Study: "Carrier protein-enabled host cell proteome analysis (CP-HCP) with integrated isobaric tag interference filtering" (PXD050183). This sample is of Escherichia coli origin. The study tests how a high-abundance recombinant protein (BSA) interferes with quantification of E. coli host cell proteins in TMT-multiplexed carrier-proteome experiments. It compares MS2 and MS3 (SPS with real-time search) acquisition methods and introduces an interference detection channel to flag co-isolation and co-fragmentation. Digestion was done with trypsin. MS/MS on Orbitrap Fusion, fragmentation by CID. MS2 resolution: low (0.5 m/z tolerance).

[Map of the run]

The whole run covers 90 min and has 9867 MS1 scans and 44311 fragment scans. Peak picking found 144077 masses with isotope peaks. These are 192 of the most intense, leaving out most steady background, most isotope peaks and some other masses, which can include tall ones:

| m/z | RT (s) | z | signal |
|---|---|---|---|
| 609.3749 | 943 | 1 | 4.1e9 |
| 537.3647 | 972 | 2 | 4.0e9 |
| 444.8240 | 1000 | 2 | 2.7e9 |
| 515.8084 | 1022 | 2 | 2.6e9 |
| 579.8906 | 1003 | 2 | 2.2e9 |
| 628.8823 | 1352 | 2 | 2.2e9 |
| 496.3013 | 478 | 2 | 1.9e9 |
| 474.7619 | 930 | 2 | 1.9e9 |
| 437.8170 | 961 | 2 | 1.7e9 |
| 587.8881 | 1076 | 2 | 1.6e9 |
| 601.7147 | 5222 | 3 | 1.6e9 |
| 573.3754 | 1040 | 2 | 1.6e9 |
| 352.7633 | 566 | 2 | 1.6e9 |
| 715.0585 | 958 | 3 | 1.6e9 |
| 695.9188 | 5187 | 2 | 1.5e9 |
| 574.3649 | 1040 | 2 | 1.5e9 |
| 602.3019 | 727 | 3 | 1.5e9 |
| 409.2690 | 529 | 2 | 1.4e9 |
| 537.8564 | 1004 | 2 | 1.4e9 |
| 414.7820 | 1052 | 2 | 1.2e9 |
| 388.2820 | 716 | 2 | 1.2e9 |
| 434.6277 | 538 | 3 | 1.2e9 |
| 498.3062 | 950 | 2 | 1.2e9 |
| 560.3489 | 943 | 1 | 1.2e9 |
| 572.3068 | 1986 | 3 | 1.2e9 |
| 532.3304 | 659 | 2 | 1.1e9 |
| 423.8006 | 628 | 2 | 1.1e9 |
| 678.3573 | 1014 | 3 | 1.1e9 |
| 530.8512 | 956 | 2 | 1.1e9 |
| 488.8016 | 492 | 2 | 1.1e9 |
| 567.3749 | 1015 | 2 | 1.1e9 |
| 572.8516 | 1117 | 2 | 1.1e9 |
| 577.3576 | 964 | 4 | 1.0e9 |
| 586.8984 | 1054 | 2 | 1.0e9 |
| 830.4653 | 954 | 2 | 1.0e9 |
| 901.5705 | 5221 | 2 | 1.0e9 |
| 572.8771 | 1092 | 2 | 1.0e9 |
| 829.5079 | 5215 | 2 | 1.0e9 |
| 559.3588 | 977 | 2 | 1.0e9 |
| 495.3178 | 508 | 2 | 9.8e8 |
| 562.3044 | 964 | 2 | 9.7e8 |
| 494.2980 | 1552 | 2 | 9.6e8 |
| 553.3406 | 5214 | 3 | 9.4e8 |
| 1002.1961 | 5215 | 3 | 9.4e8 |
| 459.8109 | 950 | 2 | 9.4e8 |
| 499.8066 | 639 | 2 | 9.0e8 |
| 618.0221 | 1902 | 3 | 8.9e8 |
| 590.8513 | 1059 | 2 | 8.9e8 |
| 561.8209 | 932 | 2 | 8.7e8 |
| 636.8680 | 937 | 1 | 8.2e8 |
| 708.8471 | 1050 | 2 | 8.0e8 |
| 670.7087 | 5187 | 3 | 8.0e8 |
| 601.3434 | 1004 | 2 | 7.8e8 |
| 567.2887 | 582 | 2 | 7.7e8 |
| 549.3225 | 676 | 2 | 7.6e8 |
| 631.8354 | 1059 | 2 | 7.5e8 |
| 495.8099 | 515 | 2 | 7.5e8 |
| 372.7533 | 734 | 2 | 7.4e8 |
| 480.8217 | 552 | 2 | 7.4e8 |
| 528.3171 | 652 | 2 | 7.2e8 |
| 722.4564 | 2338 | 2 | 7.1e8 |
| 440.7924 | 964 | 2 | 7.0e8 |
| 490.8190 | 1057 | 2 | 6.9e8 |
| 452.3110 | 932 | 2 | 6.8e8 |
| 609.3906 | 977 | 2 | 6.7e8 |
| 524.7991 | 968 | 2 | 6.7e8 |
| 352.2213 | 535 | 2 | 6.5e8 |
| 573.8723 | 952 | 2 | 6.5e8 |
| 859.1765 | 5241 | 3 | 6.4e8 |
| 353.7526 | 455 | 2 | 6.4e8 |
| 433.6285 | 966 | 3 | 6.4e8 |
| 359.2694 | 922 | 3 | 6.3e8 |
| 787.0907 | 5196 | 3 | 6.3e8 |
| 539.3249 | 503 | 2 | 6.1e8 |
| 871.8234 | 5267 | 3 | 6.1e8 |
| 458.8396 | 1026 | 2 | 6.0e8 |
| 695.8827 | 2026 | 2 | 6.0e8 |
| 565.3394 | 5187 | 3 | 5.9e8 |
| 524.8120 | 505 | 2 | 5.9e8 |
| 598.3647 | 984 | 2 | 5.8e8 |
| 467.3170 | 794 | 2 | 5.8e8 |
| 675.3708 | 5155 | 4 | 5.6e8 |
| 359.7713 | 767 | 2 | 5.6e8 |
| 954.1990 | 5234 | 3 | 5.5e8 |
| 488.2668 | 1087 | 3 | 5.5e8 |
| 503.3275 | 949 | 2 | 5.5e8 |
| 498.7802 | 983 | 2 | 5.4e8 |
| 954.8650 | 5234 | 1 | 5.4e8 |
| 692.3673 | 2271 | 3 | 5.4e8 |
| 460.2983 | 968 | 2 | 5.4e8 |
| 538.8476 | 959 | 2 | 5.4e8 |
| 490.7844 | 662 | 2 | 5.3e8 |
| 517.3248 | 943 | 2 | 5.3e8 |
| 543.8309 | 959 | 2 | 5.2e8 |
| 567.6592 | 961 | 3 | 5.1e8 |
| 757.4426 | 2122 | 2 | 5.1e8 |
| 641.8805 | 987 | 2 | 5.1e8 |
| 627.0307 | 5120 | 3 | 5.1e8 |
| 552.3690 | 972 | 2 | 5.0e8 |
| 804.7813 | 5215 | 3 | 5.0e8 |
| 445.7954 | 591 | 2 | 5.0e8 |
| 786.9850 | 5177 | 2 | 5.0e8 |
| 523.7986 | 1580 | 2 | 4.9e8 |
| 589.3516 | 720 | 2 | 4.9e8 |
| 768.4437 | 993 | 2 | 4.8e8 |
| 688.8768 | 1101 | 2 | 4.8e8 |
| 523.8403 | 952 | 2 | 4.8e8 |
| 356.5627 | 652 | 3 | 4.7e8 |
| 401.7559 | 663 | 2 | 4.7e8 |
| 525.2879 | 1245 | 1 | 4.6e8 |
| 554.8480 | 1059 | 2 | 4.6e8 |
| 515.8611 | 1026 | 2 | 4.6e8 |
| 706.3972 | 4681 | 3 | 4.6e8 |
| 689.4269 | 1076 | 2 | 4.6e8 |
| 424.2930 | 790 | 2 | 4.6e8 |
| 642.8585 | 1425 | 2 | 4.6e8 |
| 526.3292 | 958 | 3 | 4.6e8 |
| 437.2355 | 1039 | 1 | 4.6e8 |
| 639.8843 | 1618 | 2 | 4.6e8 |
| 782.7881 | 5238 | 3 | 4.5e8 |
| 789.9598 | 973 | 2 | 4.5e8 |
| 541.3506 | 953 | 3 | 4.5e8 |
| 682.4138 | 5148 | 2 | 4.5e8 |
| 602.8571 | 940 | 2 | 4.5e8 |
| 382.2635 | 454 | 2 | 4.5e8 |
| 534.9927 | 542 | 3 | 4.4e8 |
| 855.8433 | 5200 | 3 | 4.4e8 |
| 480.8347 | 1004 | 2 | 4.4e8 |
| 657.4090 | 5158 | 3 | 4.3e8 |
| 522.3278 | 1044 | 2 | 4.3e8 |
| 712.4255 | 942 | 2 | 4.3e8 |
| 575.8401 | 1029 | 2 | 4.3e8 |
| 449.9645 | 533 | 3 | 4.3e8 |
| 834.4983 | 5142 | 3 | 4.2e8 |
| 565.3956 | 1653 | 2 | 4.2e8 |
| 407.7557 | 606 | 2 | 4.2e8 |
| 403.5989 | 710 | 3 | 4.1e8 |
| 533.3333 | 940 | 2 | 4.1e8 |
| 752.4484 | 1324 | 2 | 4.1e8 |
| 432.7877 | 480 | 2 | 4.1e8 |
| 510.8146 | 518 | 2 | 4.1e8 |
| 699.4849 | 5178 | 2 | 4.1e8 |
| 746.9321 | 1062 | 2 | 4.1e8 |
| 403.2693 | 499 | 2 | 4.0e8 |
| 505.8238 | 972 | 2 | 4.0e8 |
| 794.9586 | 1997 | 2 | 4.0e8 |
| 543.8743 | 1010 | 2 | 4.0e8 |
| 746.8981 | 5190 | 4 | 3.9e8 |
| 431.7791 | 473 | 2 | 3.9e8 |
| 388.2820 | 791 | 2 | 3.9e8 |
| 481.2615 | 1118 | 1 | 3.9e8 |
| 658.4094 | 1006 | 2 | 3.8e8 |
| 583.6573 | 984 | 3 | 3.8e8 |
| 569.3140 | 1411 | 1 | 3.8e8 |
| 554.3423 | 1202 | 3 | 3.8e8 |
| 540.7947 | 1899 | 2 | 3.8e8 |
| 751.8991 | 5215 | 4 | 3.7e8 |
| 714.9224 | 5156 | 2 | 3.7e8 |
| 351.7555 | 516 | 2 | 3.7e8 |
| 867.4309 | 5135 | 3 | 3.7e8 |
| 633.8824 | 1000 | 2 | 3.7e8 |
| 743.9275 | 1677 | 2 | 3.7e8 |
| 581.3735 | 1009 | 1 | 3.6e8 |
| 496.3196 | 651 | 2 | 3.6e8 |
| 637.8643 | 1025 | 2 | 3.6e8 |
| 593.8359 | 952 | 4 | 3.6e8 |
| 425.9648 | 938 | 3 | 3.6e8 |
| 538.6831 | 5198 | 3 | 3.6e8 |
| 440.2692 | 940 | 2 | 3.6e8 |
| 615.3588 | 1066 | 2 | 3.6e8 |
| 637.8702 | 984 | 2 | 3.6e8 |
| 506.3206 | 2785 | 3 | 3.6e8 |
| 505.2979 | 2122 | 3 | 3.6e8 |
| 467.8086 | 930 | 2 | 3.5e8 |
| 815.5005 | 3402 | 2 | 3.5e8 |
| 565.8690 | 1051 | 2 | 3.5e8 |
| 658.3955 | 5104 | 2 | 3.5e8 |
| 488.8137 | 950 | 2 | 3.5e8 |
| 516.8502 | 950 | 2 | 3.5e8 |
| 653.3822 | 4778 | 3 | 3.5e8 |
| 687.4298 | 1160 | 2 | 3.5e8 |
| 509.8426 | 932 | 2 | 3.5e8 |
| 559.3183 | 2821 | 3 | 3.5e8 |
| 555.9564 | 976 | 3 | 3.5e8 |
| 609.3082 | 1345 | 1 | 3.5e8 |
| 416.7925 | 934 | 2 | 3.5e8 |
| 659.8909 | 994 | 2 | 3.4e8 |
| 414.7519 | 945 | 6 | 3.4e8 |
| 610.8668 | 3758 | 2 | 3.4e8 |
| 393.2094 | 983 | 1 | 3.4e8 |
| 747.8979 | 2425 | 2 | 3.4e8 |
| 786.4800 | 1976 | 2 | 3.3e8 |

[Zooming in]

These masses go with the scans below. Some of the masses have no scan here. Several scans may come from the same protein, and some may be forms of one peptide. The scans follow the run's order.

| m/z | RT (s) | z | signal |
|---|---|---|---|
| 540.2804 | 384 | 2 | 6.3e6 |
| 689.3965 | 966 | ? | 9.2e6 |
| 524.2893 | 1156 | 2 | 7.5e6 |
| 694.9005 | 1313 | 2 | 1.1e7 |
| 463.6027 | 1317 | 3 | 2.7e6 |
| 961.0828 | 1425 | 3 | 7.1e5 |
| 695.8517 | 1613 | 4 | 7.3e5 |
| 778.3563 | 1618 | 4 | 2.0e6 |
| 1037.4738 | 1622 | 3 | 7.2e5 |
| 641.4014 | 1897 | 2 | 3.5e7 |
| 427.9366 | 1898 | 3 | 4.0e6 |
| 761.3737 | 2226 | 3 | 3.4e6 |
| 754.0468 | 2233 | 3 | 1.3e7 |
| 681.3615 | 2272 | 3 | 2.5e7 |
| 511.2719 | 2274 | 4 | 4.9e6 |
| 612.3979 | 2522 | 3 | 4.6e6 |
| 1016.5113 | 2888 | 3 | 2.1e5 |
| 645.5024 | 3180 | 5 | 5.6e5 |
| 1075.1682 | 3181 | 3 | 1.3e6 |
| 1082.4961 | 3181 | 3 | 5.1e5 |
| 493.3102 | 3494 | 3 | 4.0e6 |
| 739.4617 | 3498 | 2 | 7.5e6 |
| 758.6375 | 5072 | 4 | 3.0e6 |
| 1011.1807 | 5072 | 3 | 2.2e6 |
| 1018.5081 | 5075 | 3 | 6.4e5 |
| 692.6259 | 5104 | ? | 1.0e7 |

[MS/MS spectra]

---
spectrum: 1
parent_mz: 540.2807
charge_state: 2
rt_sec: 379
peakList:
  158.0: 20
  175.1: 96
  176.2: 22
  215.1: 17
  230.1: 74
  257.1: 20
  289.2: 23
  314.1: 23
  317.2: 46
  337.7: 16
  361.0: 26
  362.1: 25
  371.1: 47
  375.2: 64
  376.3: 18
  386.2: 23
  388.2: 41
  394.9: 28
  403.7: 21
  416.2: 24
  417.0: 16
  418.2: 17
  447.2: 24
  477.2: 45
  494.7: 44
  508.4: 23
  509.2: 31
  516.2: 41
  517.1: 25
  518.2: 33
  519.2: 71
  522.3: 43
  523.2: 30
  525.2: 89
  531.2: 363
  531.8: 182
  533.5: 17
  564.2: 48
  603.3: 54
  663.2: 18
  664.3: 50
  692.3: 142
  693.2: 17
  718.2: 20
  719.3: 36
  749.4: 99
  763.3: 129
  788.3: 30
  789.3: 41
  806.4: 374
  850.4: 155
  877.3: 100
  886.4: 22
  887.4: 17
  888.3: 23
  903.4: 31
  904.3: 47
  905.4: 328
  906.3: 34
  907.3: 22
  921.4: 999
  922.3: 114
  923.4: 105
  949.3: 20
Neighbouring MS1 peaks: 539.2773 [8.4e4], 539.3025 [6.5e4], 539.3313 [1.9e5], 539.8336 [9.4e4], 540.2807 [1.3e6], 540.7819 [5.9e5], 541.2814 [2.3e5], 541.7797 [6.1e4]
Best candidate: (tmt)-SC(cam)SQGGVR - 0.99
Fragment ions:
| m/z | ion |
|---|---|
| 158.0 | y1-NH3+ |
| 175.1 | y1+ |
| 257.1 | y2-NH3+ |
| 289.2 | a1+ |
| 317.2 | b1+ |
| 371.1 | y4-NH3+ |
| 388.2 | y4+ |
| 477.2 | b2+ |
| 531.2 | prec-H2O++ |
| 564.2 | b3+ |
| 603.3 | y6+ |
| 692.3 | b4+ |
| 693.2 | b4+ isotope |
| 749.4 | b5+ |
| 763.3 | y7+ |
| 788.3 | b6-H2O+ |
| 789.3 | b6-NH3+ |
| 806.4 | b6+ |
| 877.3 | a7+ |
| 888.3 | b7-NH3+ |
| 905.4 | b7+ |
| 906.3 | b7+ isotope |

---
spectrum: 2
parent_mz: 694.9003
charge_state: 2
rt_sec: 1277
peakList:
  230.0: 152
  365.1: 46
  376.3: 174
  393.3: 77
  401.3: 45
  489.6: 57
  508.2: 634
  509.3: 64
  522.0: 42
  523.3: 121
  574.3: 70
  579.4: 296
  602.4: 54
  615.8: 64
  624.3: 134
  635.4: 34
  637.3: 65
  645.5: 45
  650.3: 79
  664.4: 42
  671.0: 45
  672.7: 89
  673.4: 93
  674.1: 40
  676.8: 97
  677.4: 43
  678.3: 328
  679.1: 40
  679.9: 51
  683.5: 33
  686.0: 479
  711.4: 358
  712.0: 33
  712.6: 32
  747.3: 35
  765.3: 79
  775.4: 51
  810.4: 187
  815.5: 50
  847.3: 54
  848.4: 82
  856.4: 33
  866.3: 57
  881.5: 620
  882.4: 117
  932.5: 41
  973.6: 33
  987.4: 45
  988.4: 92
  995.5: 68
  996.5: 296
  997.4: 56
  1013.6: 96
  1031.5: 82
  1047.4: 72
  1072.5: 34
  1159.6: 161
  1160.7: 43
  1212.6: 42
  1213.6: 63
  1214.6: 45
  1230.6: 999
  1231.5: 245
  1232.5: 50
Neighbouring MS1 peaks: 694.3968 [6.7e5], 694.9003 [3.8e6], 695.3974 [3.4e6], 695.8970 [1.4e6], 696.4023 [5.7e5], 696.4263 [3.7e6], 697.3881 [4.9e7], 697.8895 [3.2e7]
Best candidate: (tmt)-YDAVSTFK(tmt) - 0.99
Fragment ions:
| m/z | ion |
|---|---|
| 365.1 | a1+ |
| 376.3 | y1+ |
| 393.3 | b1+ |
| 508.2 | b2+ |
| 509.3 | b2+ isotope |
| 523.3 | y2+ |
| 579.4 | b3+ |
| 624.3 | y3+ |
| 650.3 | a4+ |
| 678.3 | b4+ |
| 679.1 | b4+ isotope |
| 686.0 | prec-H2O++ |
| 711.4 | y4+ |
| 747.3 | b5-H2O+ |
| 765.3 | b5+ |
| 810.4 | y5+ |
| 848.4 | b6-H2O+ |
| 866.3 | b6+ |
| 881.5 | y6+ |
| 882.4 | y6+ isotope |
| 995.5 | b7-H2O+ |
| 996.5 | y7+ |
| 997.4 | y7+ isotope |
| 1013.6 | b7+ |

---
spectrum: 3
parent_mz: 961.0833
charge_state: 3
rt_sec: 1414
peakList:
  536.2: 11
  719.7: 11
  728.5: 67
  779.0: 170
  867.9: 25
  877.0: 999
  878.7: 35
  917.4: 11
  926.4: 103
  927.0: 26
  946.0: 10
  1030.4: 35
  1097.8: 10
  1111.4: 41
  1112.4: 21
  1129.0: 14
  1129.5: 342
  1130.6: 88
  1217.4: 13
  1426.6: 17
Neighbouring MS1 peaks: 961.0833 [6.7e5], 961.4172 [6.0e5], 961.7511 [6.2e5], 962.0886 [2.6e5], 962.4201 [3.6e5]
Best candidate: DGAEDAQDDLVPSIQDDGC(cam)ESGAC(cam)K(tmt) - 0.90
Fragment ions:
| m/z | ion |
|---|---|
| 728.5 | y11++ |
| 867.9 | y14-H2O++ |
| 877.0 | y14++ |
| 926.4 | y15++ |
| 1030.4 | b10+ |
| 1111.4 | b11-H2O+ |
| 1129.5 | b11+ |
| 1130.6 | b11+ isotope |
| 1426.6 | b14+ |

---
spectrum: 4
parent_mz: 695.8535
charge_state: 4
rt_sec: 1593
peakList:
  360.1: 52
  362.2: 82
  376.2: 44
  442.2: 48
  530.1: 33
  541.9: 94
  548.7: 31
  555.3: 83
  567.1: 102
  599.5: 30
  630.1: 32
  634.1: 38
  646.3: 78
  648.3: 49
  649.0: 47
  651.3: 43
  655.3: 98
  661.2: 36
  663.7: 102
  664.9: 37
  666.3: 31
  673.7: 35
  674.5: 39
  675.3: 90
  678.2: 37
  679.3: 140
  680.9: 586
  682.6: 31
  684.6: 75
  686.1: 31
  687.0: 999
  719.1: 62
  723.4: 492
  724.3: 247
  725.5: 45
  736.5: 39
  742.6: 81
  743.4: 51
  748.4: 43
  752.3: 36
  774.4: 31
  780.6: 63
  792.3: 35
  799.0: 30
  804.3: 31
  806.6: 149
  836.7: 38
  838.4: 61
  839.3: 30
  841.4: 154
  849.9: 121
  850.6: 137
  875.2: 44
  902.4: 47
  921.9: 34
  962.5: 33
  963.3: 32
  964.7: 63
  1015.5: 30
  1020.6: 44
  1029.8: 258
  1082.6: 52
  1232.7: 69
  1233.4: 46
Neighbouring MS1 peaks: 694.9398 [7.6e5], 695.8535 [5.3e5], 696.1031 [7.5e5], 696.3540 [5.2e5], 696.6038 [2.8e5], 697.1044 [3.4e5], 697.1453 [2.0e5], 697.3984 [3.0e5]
Best candidate: (tmt)-YIQNVDHC(cam)NTHSPFDPAIAPVR - 0.99
Fragment ions:
| m/z | ion |
|---|---|
| 362.2 | y7++ |
| 442.2 | y4+ |
| 541.9 | y10++ |
| 555.3 | y5+ |
| 567.1 | b12+++ |
| 687.0 | b15+++ |
| 723.4 | y7+ |
| 724.3 | y7+ isotope |
| 742.6 | b17+++ |
| 748.4 | b4+ |
| 806.6 | b11++ |
| 838.4 | y8+ |
| 839.3 | y8+ isotope |
| 849.9 | b12++ |
| 962.5 | b6+ |
| 1029.8 | b15++ |

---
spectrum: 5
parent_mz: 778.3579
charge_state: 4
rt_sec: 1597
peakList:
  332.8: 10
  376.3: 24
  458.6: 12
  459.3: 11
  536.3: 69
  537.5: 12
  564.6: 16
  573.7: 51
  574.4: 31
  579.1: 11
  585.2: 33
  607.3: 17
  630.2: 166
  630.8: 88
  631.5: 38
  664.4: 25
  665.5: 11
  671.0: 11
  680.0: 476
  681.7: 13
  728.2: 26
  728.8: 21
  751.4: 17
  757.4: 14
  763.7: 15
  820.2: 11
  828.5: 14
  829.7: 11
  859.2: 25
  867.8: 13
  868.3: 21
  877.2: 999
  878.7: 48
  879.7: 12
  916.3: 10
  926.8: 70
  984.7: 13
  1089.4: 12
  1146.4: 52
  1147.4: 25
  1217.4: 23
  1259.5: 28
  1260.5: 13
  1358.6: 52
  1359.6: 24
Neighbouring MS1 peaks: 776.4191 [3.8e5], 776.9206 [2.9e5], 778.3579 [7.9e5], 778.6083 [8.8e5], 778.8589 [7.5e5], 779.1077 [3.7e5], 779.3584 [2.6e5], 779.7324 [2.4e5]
Compared with scan 3, this peptide measures about 229.17 Da heavier. Shared peaks include that scan's y14++ and y15++. Shifted by that mass: scan 3's b10+ to 1259.5, b11+ to 1358.6.
Best candidate: (tmt)-DGAEDAQDDLVPSIQDDGC(cam)ESGAC(cam)K(tmt) - 0.90
Fragment ions:
| m/z | ion |
|---|---|
| 376.3 | y1+ |
| 536.3 | y2+ |
| 537.5 | y2+ isotope |
| 630.2 | b10++ |
| 664.4 | y4+ |
| 665.5 | y4+ isotope |
| 680.0 | b11++ |
| 877.2 | y14++ |
| 926.8 | y15++ |
| 1146.4 | b9+ |
| 1147.4 | b9+ isotope |
| 1259.5 | b10+ |
| 1260.5 | b10+ isotope |
| 1358.6 | b11+ |
| 1359.6 | b11+ isotope |

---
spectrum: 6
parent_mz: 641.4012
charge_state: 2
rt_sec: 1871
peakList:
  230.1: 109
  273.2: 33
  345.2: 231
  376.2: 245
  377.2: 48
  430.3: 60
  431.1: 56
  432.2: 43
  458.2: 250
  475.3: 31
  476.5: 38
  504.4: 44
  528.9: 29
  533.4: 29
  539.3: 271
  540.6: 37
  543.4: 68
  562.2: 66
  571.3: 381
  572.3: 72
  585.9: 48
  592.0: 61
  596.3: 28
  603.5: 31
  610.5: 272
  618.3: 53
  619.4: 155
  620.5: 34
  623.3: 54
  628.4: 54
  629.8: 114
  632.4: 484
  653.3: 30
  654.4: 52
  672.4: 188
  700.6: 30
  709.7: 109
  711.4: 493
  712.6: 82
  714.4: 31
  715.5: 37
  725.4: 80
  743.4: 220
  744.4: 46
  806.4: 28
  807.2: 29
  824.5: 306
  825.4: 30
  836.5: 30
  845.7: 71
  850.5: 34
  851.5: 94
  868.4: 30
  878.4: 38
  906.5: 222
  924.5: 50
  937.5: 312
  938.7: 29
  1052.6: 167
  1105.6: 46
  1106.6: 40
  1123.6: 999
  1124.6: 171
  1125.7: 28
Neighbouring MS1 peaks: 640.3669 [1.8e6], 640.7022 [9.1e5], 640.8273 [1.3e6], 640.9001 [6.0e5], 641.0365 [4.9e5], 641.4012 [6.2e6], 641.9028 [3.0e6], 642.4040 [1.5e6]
Best candidate: (tmt)-DLLTAYK(tmt) - 0.99
Fragment ions:
| m/z | ion |
|---|---|
| 345.2 | b1+ |
| 376.2 | y1+ |
| 377.2 | y1+ isotope |
| 430.3 | a2+ |
| 458.2 | b2+ |
| 539.3 | y2+ |
| 543.4 | a3+ |
| 571.3 | b3+ |
| 572.3 | b3+ isotope |
| 610.5 | y3+ |
| 632.4 | prec-H2O++ |
| 654.4 | b4-H2O+ |
| 672.4 | b4+ |
| 711.4 | y4+ |
| 712.6 | y4+ isotope |
| 725.4 | b5-H2O+ |
| 743.4 | b5+ |
| 744.4 | b5+ isotope |
| 806.4 | y5-H2O+ |
| 824.5 | y5+ |
| 825.4 | y5+ isotope |
| 906.5 | b6+ |
| 937.5 | y6+ |
| 938.7 | y6+ isotope |

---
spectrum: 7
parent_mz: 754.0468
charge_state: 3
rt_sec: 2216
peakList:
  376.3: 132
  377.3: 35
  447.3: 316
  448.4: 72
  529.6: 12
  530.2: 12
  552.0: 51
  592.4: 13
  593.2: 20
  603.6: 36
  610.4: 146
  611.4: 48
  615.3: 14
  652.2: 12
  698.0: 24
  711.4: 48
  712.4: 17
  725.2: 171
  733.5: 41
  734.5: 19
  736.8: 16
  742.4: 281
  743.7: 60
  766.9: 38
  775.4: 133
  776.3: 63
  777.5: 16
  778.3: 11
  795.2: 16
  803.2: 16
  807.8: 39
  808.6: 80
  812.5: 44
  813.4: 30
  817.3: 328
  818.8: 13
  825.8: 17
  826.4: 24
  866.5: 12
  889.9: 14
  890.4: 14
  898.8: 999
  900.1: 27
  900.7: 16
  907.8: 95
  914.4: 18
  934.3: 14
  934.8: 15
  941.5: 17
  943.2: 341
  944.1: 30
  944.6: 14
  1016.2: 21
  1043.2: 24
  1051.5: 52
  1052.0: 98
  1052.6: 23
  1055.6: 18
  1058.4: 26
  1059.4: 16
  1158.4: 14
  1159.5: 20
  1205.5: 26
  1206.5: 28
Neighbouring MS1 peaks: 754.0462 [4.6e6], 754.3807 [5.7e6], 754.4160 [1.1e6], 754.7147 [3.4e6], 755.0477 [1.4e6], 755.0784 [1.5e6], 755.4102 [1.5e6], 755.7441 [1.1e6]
Best candidate: (tmt)-EQGAC(cam)PWFNETTYAK(tmt) - 0.99
Fragment ions:
| m/z | ion |
|---|---|
| 376.3 | y1+ |
| 377.3 | y1+ isotope |
| 447.3 | y2+ |
| 448.4 | y2+ isotope |
| 610.4 | y3+ |
| 611.4 | y3+ isotope |
| 711.4 | y4+ |
| 712.4 | y4+ isotope |
| 725.2 | b10++ |
| 743.7 | y10++ |
| 775.4 | b5+ |
| 776.3 | b5+ isotope |
| 812.5 | y5+ |
| 817.3 | b12-H2O++ |
| 898.8 | b13-H2O++ |
| 907.8 | b13++ |
| 943.2 | b14++ |
| 1055.6 | y7+ |
| 1058.4 | b7+ |
| 1059.4 | b7+ isotope |
| 1205.5 | b8+ |

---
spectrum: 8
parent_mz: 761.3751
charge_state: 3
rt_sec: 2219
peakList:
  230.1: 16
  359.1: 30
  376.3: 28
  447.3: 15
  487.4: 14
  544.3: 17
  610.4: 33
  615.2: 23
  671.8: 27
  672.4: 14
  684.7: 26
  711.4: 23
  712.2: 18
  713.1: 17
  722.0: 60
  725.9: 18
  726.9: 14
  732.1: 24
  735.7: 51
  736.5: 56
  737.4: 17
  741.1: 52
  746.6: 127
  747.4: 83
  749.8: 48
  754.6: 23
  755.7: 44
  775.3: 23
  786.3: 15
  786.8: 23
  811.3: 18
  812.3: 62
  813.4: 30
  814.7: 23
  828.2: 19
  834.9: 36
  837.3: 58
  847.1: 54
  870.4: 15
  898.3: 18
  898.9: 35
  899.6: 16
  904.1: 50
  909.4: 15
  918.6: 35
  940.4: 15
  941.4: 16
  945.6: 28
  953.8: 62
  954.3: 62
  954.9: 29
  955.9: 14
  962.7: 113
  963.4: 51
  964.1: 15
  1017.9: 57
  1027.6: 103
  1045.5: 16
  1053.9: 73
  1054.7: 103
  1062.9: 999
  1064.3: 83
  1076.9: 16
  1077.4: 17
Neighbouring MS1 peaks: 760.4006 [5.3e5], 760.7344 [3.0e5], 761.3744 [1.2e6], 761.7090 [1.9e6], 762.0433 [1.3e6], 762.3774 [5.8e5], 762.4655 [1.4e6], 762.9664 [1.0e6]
Best candidate: (tmt)-EQGAC(cam)PWFNETTYAK(tmt) + a sodium ion in place of a proton (+21.982 Da) (site open) - 0.40
Fragment ions:
| m/z | ion |
|---|---|
| 359.1 | b1+ |
| 376.3 | y1+ |
| 610.4 | y3+ |
| 615.2 | b4+ |
| 711.4 | y4+ |
| 754.6 | y10++ |
| 775.3 | b5+ |
| 918.6 | b13++ |
| 962.7 | y14++ |
| 963.4 | y6+ |

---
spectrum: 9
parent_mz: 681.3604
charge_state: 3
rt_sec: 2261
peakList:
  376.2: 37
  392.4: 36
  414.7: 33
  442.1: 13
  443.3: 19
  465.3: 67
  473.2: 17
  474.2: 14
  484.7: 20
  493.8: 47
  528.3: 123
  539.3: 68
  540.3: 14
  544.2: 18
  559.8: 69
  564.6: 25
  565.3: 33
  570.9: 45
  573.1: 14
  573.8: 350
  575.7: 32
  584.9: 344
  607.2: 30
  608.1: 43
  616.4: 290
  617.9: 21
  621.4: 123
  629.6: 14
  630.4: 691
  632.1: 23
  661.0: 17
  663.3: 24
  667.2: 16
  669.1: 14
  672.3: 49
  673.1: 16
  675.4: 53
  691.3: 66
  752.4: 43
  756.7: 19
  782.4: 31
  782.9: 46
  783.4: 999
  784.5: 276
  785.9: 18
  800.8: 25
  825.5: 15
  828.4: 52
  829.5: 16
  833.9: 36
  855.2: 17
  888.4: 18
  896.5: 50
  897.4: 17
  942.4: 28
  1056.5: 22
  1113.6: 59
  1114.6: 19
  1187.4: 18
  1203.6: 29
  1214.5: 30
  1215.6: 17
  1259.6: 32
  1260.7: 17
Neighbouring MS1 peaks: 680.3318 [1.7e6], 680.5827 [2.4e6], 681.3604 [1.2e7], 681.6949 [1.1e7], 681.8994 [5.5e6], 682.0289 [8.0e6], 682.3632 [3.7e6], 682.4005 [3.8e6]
Best candidate: (tmt)-GGEAFHTGC(cam)IPFYK(tmt) - 0.99
Fragment ions:
| m/z | ion |
|---|---|
| 376.2 | y1+ |
| 414.7 | b6++ |
| 465.3 | b7++ |
| 484.7 | b8-H2O++ |
| 493.8 | b8++ |
| 539.3 | y2+ |
| 540.3 | y2+ isotope |
| 573.8 | b9++ |
| 621.4 | b10-H2O++ |
| 630.4 | b10++ |
| 663.3 | a5+ |
| 691.3 | b5+ |
| 752.4 | b12++ |
| 783.4 | y4+ |
| 784.5 | y4+ isotope |
| 828.4 | b6+ |
| 829.5 | b6+ isotope |
| 833.9 | b13++ |
| 896.5 | y5+ |
| 897.4 | y5+ isotope |
| 1056.5 | y6+ |
| 1113.6 | y7+ |
| 1114.6 | y7+ isotope |
| 1214.5 | y8+ |
| 1215.6 | y8+ isotope |
| 1259.6 | b10+ |
| 1260.7 | b10+ isotope |

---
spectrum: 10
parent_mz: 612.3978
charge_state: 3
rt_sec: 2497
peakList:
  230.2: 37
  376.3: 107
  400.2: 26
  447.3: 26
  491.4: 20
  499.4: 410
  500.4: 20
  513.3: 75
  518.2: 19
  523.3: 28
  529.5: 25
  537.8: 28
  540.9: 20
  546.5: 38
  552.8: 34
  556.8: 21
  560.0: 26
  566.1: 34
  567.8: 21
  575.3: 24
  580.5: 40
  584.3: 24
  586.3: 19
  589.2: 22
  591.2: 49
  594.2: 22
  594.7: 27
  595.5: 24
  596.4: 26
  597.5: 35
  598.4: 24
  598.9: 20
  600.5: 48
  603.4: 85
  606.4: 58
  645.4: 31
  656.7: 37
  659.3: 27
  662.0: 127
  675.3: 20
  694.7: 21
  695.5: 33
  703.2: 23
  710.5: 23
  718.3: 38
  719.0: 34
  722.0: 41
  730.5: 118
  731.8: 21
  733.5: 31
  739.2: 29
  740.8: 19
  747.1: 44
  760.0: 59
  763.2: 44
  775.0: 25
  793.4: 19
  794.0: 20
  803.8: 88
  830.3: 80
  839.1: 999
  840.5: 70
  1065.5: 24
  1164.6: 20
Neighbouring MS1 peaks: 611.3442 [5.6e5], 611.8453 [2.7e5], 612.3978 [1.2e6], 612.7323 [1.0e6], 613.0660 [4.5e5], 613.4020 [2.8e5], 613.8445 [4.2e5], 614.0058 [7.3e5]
Best candidate: (tmt)-GILPIDTYK(tmt)K(tmt) - 0.99
Fragment ions:
| m/z | ion |
|---|---|
| 376.3 | y1+ |
| 400.2 | b2+ |
| 499.4 | y4++ |
| 513.3 | b3+ |
| 662.0 | y7++ |
| 730.5 | b9++ |
| 733.5 | y2+ |
| 775.0 | y9++ |

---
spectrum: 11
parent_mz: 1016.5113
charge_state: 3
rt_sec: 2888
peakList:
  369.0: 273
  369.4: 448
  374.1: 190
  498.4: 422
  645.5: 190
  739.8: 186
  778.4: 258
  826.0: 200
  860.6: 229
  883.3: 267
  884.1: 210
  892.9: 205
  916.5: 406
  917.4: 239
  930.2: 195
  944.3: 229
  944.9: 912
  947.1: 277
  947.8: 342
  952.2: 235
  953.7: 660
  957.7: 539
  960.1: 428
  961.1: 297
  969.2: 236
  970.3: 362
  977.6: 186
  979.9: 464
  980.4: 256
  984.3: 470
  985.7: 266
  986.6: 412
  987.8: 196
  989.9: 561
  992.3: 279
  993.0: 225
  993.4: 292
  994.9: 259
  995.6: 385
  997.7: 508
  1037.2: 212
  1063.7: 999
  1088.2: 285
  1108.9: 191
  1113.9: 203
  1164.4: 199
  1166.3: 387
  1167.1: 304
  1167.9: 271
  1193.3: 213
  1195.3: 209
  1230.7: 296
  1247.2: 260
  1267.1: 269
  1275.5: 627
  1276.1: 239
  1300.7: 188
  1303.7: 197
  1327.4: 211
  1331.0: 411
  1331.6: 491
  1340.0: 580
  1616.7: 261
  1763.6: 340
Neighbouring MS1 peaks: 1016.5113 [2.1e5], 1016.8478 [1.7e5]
Best candidate: (tmt)-NSTLSALM(ox)PSETSSQISNATNGIEPPR - 0.90
Fragment ions:
| m/z | ion |
|---|---|
| 369.4 | y3+ |
| 498.4 | y4+ |
| 645.5 | b4+ |
| 883.3 | y8+ |
| 916.5 | b7+ |
| 917.4 | b7+ isotope |
| 944.9 | y18++ |
| 947.1 | b16++ |
| 993.4 | y19++ |
| 1063.7 | b8+ |
| 1193.3 | y23-H2O++ |
| 1230.7 | b10-NH3+ |
| 1275.5 | b23++ |
| 1340.0 | b24++ |

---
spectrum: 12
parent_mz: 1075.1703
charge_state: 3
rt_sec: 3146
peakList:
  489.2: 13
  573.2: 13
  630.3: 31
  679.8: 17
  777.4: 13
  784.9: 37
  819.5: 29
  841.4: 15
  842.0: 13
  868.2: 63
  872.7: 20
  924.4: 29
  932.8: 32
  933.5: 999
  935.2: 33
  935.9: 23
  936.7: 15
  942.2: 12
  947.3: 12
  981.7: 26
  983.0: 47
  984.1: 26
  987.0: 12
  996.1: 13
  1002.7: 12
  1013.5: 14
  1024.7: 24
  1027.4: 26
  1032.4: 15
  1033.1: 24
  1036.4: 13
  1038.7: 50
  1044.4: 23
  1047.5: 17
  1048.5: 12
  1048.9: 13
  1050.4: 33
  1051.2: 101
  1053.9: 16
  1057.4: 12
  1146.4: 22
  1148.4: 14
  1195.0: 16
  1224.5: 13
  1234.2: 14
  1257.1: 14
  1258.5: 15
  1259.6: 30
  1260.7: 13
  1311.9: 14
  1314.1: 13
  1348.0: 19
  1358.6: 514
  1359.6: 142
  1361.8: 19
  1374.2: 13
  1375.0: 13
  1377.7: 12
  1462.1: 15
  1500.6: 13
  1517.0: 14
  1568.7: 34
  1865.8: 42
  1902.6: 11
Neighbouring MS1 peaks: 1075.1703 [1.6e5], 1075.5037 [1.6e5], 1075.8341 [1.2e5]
Relative to scan 5, the neutral mass is about 113.09 Da heavier. Recurring here: scan 5's b9+, b10+, b10++ and b11+. Shifted by that mass, divided by the ion's charge: scan 5's y14++ to 933.5 (y15++ here), y15++ to 983.0 (y16++ here).
Best candidate: (tmt)-DGAEDAQDDLVPSIQDDGC(cam)ESGAC(cam)K(tmt)I - 0.90
Fragment ions:
| m/z | ion |
|---|---|
| 630.3 | b10++ |
| 784.9 | y12++ |
| 819.5 | b14-H2O++ |
| 924.4 | y15-H2O++ |
| 933.5 | y15++ |
| 983.0 | y16++ |
| 1146.4 | b9+ |
| 1259.6 | b10+ |
| 1260.7 | b10+ isotope |
| 1358.6 | b11+ |
| 1359.6 | b11+ isotope |
| 1568.7 | y12+ |
| 1865.8 | y15+ |

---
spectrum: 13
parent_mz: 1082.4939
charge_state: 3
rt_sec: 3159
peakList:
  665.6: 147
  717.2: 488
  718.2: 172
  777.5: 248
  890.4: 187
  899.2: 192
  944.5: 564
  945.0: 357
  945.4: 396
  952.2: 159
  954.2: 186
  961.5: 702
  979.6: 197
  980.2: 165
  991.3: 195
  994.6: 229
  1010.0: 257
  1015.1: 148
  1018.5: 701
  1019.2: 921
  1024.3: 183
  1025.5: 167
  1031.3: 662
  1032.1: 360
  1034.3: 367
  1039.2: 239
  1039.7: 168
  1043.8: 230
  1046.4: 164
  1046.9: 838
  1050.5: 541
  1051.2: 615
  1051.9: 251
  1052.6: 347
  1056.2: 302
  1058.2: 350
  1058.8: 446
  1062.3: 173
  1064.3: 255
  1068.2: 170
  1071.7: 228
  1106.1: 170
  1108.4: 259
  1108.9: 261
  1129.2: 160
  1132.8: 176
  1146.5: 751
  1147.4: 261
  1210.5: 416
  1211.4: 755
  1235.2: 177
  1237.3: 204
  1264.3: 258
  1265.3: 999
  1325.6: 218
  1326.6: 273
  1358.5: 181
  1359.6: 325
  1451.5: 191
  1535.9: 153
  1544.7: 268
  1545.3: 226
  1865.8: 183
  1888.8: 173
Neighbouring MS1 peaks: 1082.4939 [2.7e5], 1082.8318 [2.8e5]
Best candidate: (tmt)-DGAEDAQDDLVPSIQDDGC(cam)ESGAC(cam)K(tmt)I with a sodium ion in place of a proton (+21.982 Da); the site is not settled - 0.40
Fragment ions:
| m/z | ion |
|---|---|
| 717.2 | b5+ |
| 718.2 | b5+ isotope |
| 777.5 | y5+ |
| 944.5 | y15++ |
| 1018.5 | b17++ |
| 1031.3 | b8+ |
| 1046.9 | b18++ |
| 1050.5 | y17++ |
| 1108.4 | y18++ |
| 1146.5 | b9+ |
| 1147.4 | b9+ isotope |
| 1210.5 | y9+ |
| 1235.2 | b21++ |
| 1265.3 | y21++ |
| 1358.5 | b11+ |
| 1451.5 | y25++ |

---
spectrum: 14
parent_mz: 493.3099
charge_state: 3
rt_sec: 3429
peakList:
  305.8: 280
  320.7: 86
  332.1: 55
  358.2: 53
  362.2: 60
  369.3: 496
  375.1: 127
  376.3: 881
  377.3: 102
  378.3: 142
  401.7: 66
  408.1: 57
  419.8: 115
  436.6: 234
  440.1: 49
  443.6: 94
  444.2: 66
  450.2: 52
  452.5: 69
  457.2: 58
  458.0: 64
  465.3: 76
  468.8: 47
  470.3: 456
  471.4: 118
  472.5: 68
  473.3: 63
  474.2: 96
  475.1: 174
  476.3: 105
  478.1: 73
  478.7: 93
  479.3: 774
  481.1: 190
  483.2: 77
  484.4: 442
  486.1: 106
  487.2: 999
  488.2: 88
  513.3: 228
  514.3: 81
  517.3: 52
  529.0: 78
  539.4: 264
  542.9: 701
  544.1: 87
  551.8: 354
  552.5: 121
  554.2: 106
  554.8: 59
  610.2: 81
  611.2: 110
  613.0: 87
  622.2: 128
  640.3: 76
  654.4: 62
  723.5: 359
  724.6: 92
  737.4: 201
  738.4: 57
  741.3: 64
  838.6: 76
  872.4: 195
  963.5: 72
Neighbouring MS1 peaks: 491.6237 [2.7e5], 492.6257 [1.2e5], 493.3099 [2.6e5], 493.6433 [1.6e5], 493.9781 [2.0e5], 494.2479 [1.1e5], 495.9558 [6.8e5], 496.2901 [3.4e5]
Against scan 10, this peptide measures about 357.26 Da lighter. Shared peaks include scan 10's b3+ and y1+. Shifted by that mass, divided by the ion's charge: scan 10's b9++ to 551.8 (b8++ here), y4++ to 320.7 (y3++ here), y7++ to 483.2 (y6++ here).
Best candidate: (tmt)-GILPIDTYK(tmt) - 0.99
Fragment ions:
| m/z | ion |
|---|---|
| 305.8 | b4++ |
| 320.7 | y3++ |
| 362.2 | b5++ |
| 376.3 | y1+ |
| 377.3 | y1+ isotope |
| 378.3 | y4++ |
| 419.8 | b6++ |
| 470.3 | b7++ |
| 483.2 | y6++ |
| 487.2 | prec-H2O+++ |
| 513.3 | b3+ |
| 514.3 | b3+ isotope |
| 539.4 | y2+ |
| 542.9 | b8-H2O++ |
| 551.8 | b8++ |
| 610.2 | b4+ |
| 640.3 | y3+ |
| 723.5 | b5+ |
| 724.6 | b5+ isotope |
| 838.6 | b6+ |

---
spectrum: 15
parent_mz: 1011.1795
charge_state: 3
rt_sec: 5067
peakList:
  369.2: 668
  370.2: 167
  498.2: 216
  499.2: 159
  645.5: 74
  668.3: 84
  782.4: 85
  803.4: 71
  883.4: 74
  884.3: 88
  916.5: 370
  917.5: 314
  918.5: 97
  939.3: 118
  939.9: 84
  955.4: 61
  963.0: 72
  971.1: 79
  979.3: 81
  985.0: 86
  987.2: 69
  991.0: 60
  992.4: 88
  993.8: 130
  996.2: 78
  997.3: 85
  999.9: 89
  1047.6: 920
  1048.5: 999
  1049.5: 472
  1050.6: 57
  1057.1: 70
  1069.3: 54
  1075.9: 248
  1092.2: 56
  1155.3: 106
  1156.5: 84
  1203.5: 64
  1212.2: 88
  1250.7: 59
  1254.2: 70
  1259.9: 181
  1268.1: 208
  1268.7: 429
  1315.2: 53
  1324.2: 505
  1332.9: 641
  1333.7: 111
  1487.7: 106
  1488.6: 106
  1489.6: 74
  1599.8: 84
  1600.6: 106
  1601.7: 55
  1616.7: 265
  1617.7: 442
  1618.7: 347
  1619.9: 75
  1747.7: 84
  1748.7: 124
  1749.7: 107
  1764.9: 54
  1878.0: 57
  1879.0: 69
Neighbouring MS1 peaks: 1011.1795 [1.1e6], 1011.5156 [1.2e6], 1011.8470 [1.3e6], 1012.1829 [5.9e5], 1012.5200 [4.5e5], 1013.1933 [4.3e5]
Relative to scan 11, this peptide measures about 16.00 Da lighter. The peaks in common include scan 11's b4+, b7+, y3+, y4+ and y8+. Moved by the same mass, divided by the ion's charge: that scan's b8+ to 1047.6, b16++ to 939.3.
Best candidate: (tmt)-NSTLSALMPSETSSQISNATNGIEPPR - 0.90
Fragment ions:
| m/z | ion |
|---|---|
| 369.2 | y3+ |
| 370.2 | y3+ isotope |
| 498.2 | y4+ |
| 645.5 | b4+ |
| 668.3 | y6+ |
| 782.4 | y7+ |
| 803.4 | b6+ |
| 883.4 | y8+ |
| 916.5 | b7+ |
| 939.3 | b16++ |
| 1047.6 | b8+ |
| 1268.1 | b23++ |
| 1268.7 | y12+ |

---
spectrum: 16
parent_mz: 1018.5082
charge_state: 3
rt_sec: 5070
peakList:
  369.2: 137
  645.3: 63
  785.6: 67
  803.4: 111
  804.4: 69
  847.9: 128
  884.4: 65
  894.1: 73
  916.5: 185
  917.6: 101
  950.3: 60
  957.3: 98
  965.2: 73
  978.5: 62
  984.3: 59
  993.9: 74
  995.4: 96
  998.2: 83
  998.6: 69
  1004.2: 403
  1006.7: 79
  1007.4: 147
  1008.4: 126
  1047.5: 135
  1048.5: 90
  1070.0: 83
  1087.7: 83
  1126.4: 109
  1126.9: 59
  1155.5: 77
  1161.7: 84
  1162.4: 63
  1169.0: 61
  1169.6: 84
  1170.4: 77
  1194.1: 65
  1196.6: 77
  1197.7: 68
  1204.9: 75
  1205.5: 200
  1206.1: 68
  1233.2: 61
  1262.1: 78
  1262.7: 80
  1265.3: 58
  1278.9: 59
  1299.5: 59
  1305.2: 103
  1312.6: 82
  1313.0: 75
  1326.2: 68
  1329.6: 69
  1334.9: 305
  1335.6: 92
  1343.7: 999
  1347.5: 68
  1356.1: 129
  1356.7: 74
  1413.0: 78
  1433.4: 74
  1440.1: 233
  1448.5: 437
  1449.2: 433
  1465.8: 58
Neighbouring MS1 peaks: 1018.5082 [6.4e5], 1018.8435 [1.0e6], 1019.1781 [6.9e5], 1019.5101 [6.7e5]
Best candidate: (tmt)-NSTLSALMPSETSSQISNATNGIEPPR with a sodium ion in place of a proton (+21.982 Da) (unlocalised) - 0.40
Fragment ions:
| m/z | ion |
|---|---|
| 369.2 | y3+ |
| 645.3 | b4+ |
| 803.4 | b6+ |
| 804.4 | b6+ isotope |
| 884.4 | b15-H2O++ |
| 916.5 | b7+ |
| 917.6 | b7+ isotope |
| 995.4 | y19-NH3++ or y19-H2O++ |
| 1004.2 | y19++ |
| 1047.5 | b8+ |
| 1048.5 | b8+ isotope |
| 1070.0 | y20++ |
| 1126.4 | y21++ |
| 1155.5 | y11+ |
| 1161.7 | y22++ |
| 1205.5 | y23++ |
| 1278.9 | b23++ |
| 1312.6 | y25++ |
| 1356.1 | y26++ |
| 1440.1 | b26++ |

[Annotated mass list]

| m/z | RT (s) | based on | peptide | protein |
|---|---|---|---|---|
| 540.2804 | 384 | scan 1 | (tmt)-SC(cam)SQGGVR | nrdA |
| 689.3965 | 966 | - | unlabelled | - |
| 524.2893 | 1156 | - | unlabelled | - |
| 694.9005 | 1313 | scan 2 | (tmt)-YDAVSTFK(tmt) | nrdA |
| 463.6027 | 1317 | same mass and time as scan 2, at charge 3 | (tmt)-YDAVSTFK(tmt) | nrdA |
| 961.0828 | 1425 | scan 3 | DGAEDAQDDLVPSIQDDGC(cam)ESGAC(cam)K(tmt) | nrdA |
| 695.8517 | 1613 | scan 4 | (tmt)-YIQNVDHC(cam)NTHSPFDPAIAPVR | nrdA |
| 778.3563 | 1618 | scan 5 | (tmt)-DGAEDAQDDLVPSIQDDGC(cam)ESGAC(cam)K(tmt) | nrdA |
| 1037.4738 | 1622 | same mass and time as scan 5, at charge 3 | (tmt)-DGAEDAQDDLVPSIQDDGC(cam)ESGAC(cam)K(tmt) | nrdA |
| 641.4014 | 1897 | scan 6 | (tmt)-DLLTAYK(tmt) | nrdA |
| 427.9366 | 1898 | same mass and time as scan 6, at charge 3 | (tmt)-DLLTAYK(tmt) | nrdA |
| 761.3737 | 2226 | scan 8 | (tmt)-EQGAC(cam)PWFNETTYAK(tmt) with a sodium ion in place of a proton (+21.982 Da); the site is not settled (only a guess) | nrdA, if the peptide is right |
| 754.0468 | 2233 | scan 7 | (tmt)-EQGAC(cam)PWFNETTYAK(tmt) | nrdA |
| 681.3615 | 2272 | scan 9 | (tmt)-GGEAFHTGC(cam)IPFYK(tmt) | nrdA |
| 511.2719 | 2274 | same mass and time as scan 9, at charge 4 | (tmt)-GGEAFHTGC(cam)IPFYK(tmt) | nrdA |
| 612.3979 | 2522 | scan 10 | (tmt)-GILPIDTYK(tmt)K(tmt) | nrdA |
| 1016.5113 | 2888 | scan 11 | (tmt)-NSTLSALM(ox)PSETSSQISNATNGIEPPR | nrdA |
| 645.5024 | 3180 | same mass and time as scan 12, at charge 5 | (tmt)-DGAEDAQDDLVPSIQDDGC(cam)ESGAC(cam)K(tmt)I | nrdA |
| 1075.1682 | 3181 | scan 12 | (tmt)-DGAEDAQDDLVPSIQDDGC(cam)ESGAC(cam)K(tmt)I | nrdA |
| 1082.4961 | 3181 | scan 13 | (tmt)-DGAEDAQDDLVPSIQDDGC(cam)ESGAC(cam)K(tmt)I with a sodium ion in place of a proton (+21.982 Da); the site is not settled (only a guess) | nrdA, if the peptide is right |
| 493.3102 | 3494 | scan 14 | (tmt)-GILPIDTYK(tmt) | nrdA |
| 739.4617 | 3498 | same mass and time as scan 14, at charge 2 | (tmt)-GILPIDTYK(tmt) | nrdA |
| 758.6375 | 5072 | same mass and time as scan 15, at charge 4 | (tmt)-NSTLSALMPSETSSQISNATNGIEPPR | nrdA |
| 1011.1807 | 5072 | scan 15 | (tmt)-NSTLSALMPSETSSQISNATNGIEPPR | nrdA |
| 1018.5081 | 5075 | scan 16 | (tmt)-NSTLSALMPSETSSQISNATNGIEPPR with a sodium ion in place of a proton (+21.982 Da); the site is not settled (only a guess) | nrdA, if the peptide is right |
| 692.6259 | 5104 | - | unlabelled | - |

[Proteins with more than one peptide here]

- Scans 1, 2, 3, 4, 5, 6, 7, 9, 10, 11, 12, 14 and 15: 11 peptides of Ribonucleoside-diphosphate reductase 1 subunit alpha (nrdA, P00452). These scans cover residues 197-204, 270-283, 291-298, 413-434, 561-585, 613-639, 717-723 and 736-761 of its 761 residues. Scans 8, 13 and 16 may belong here too.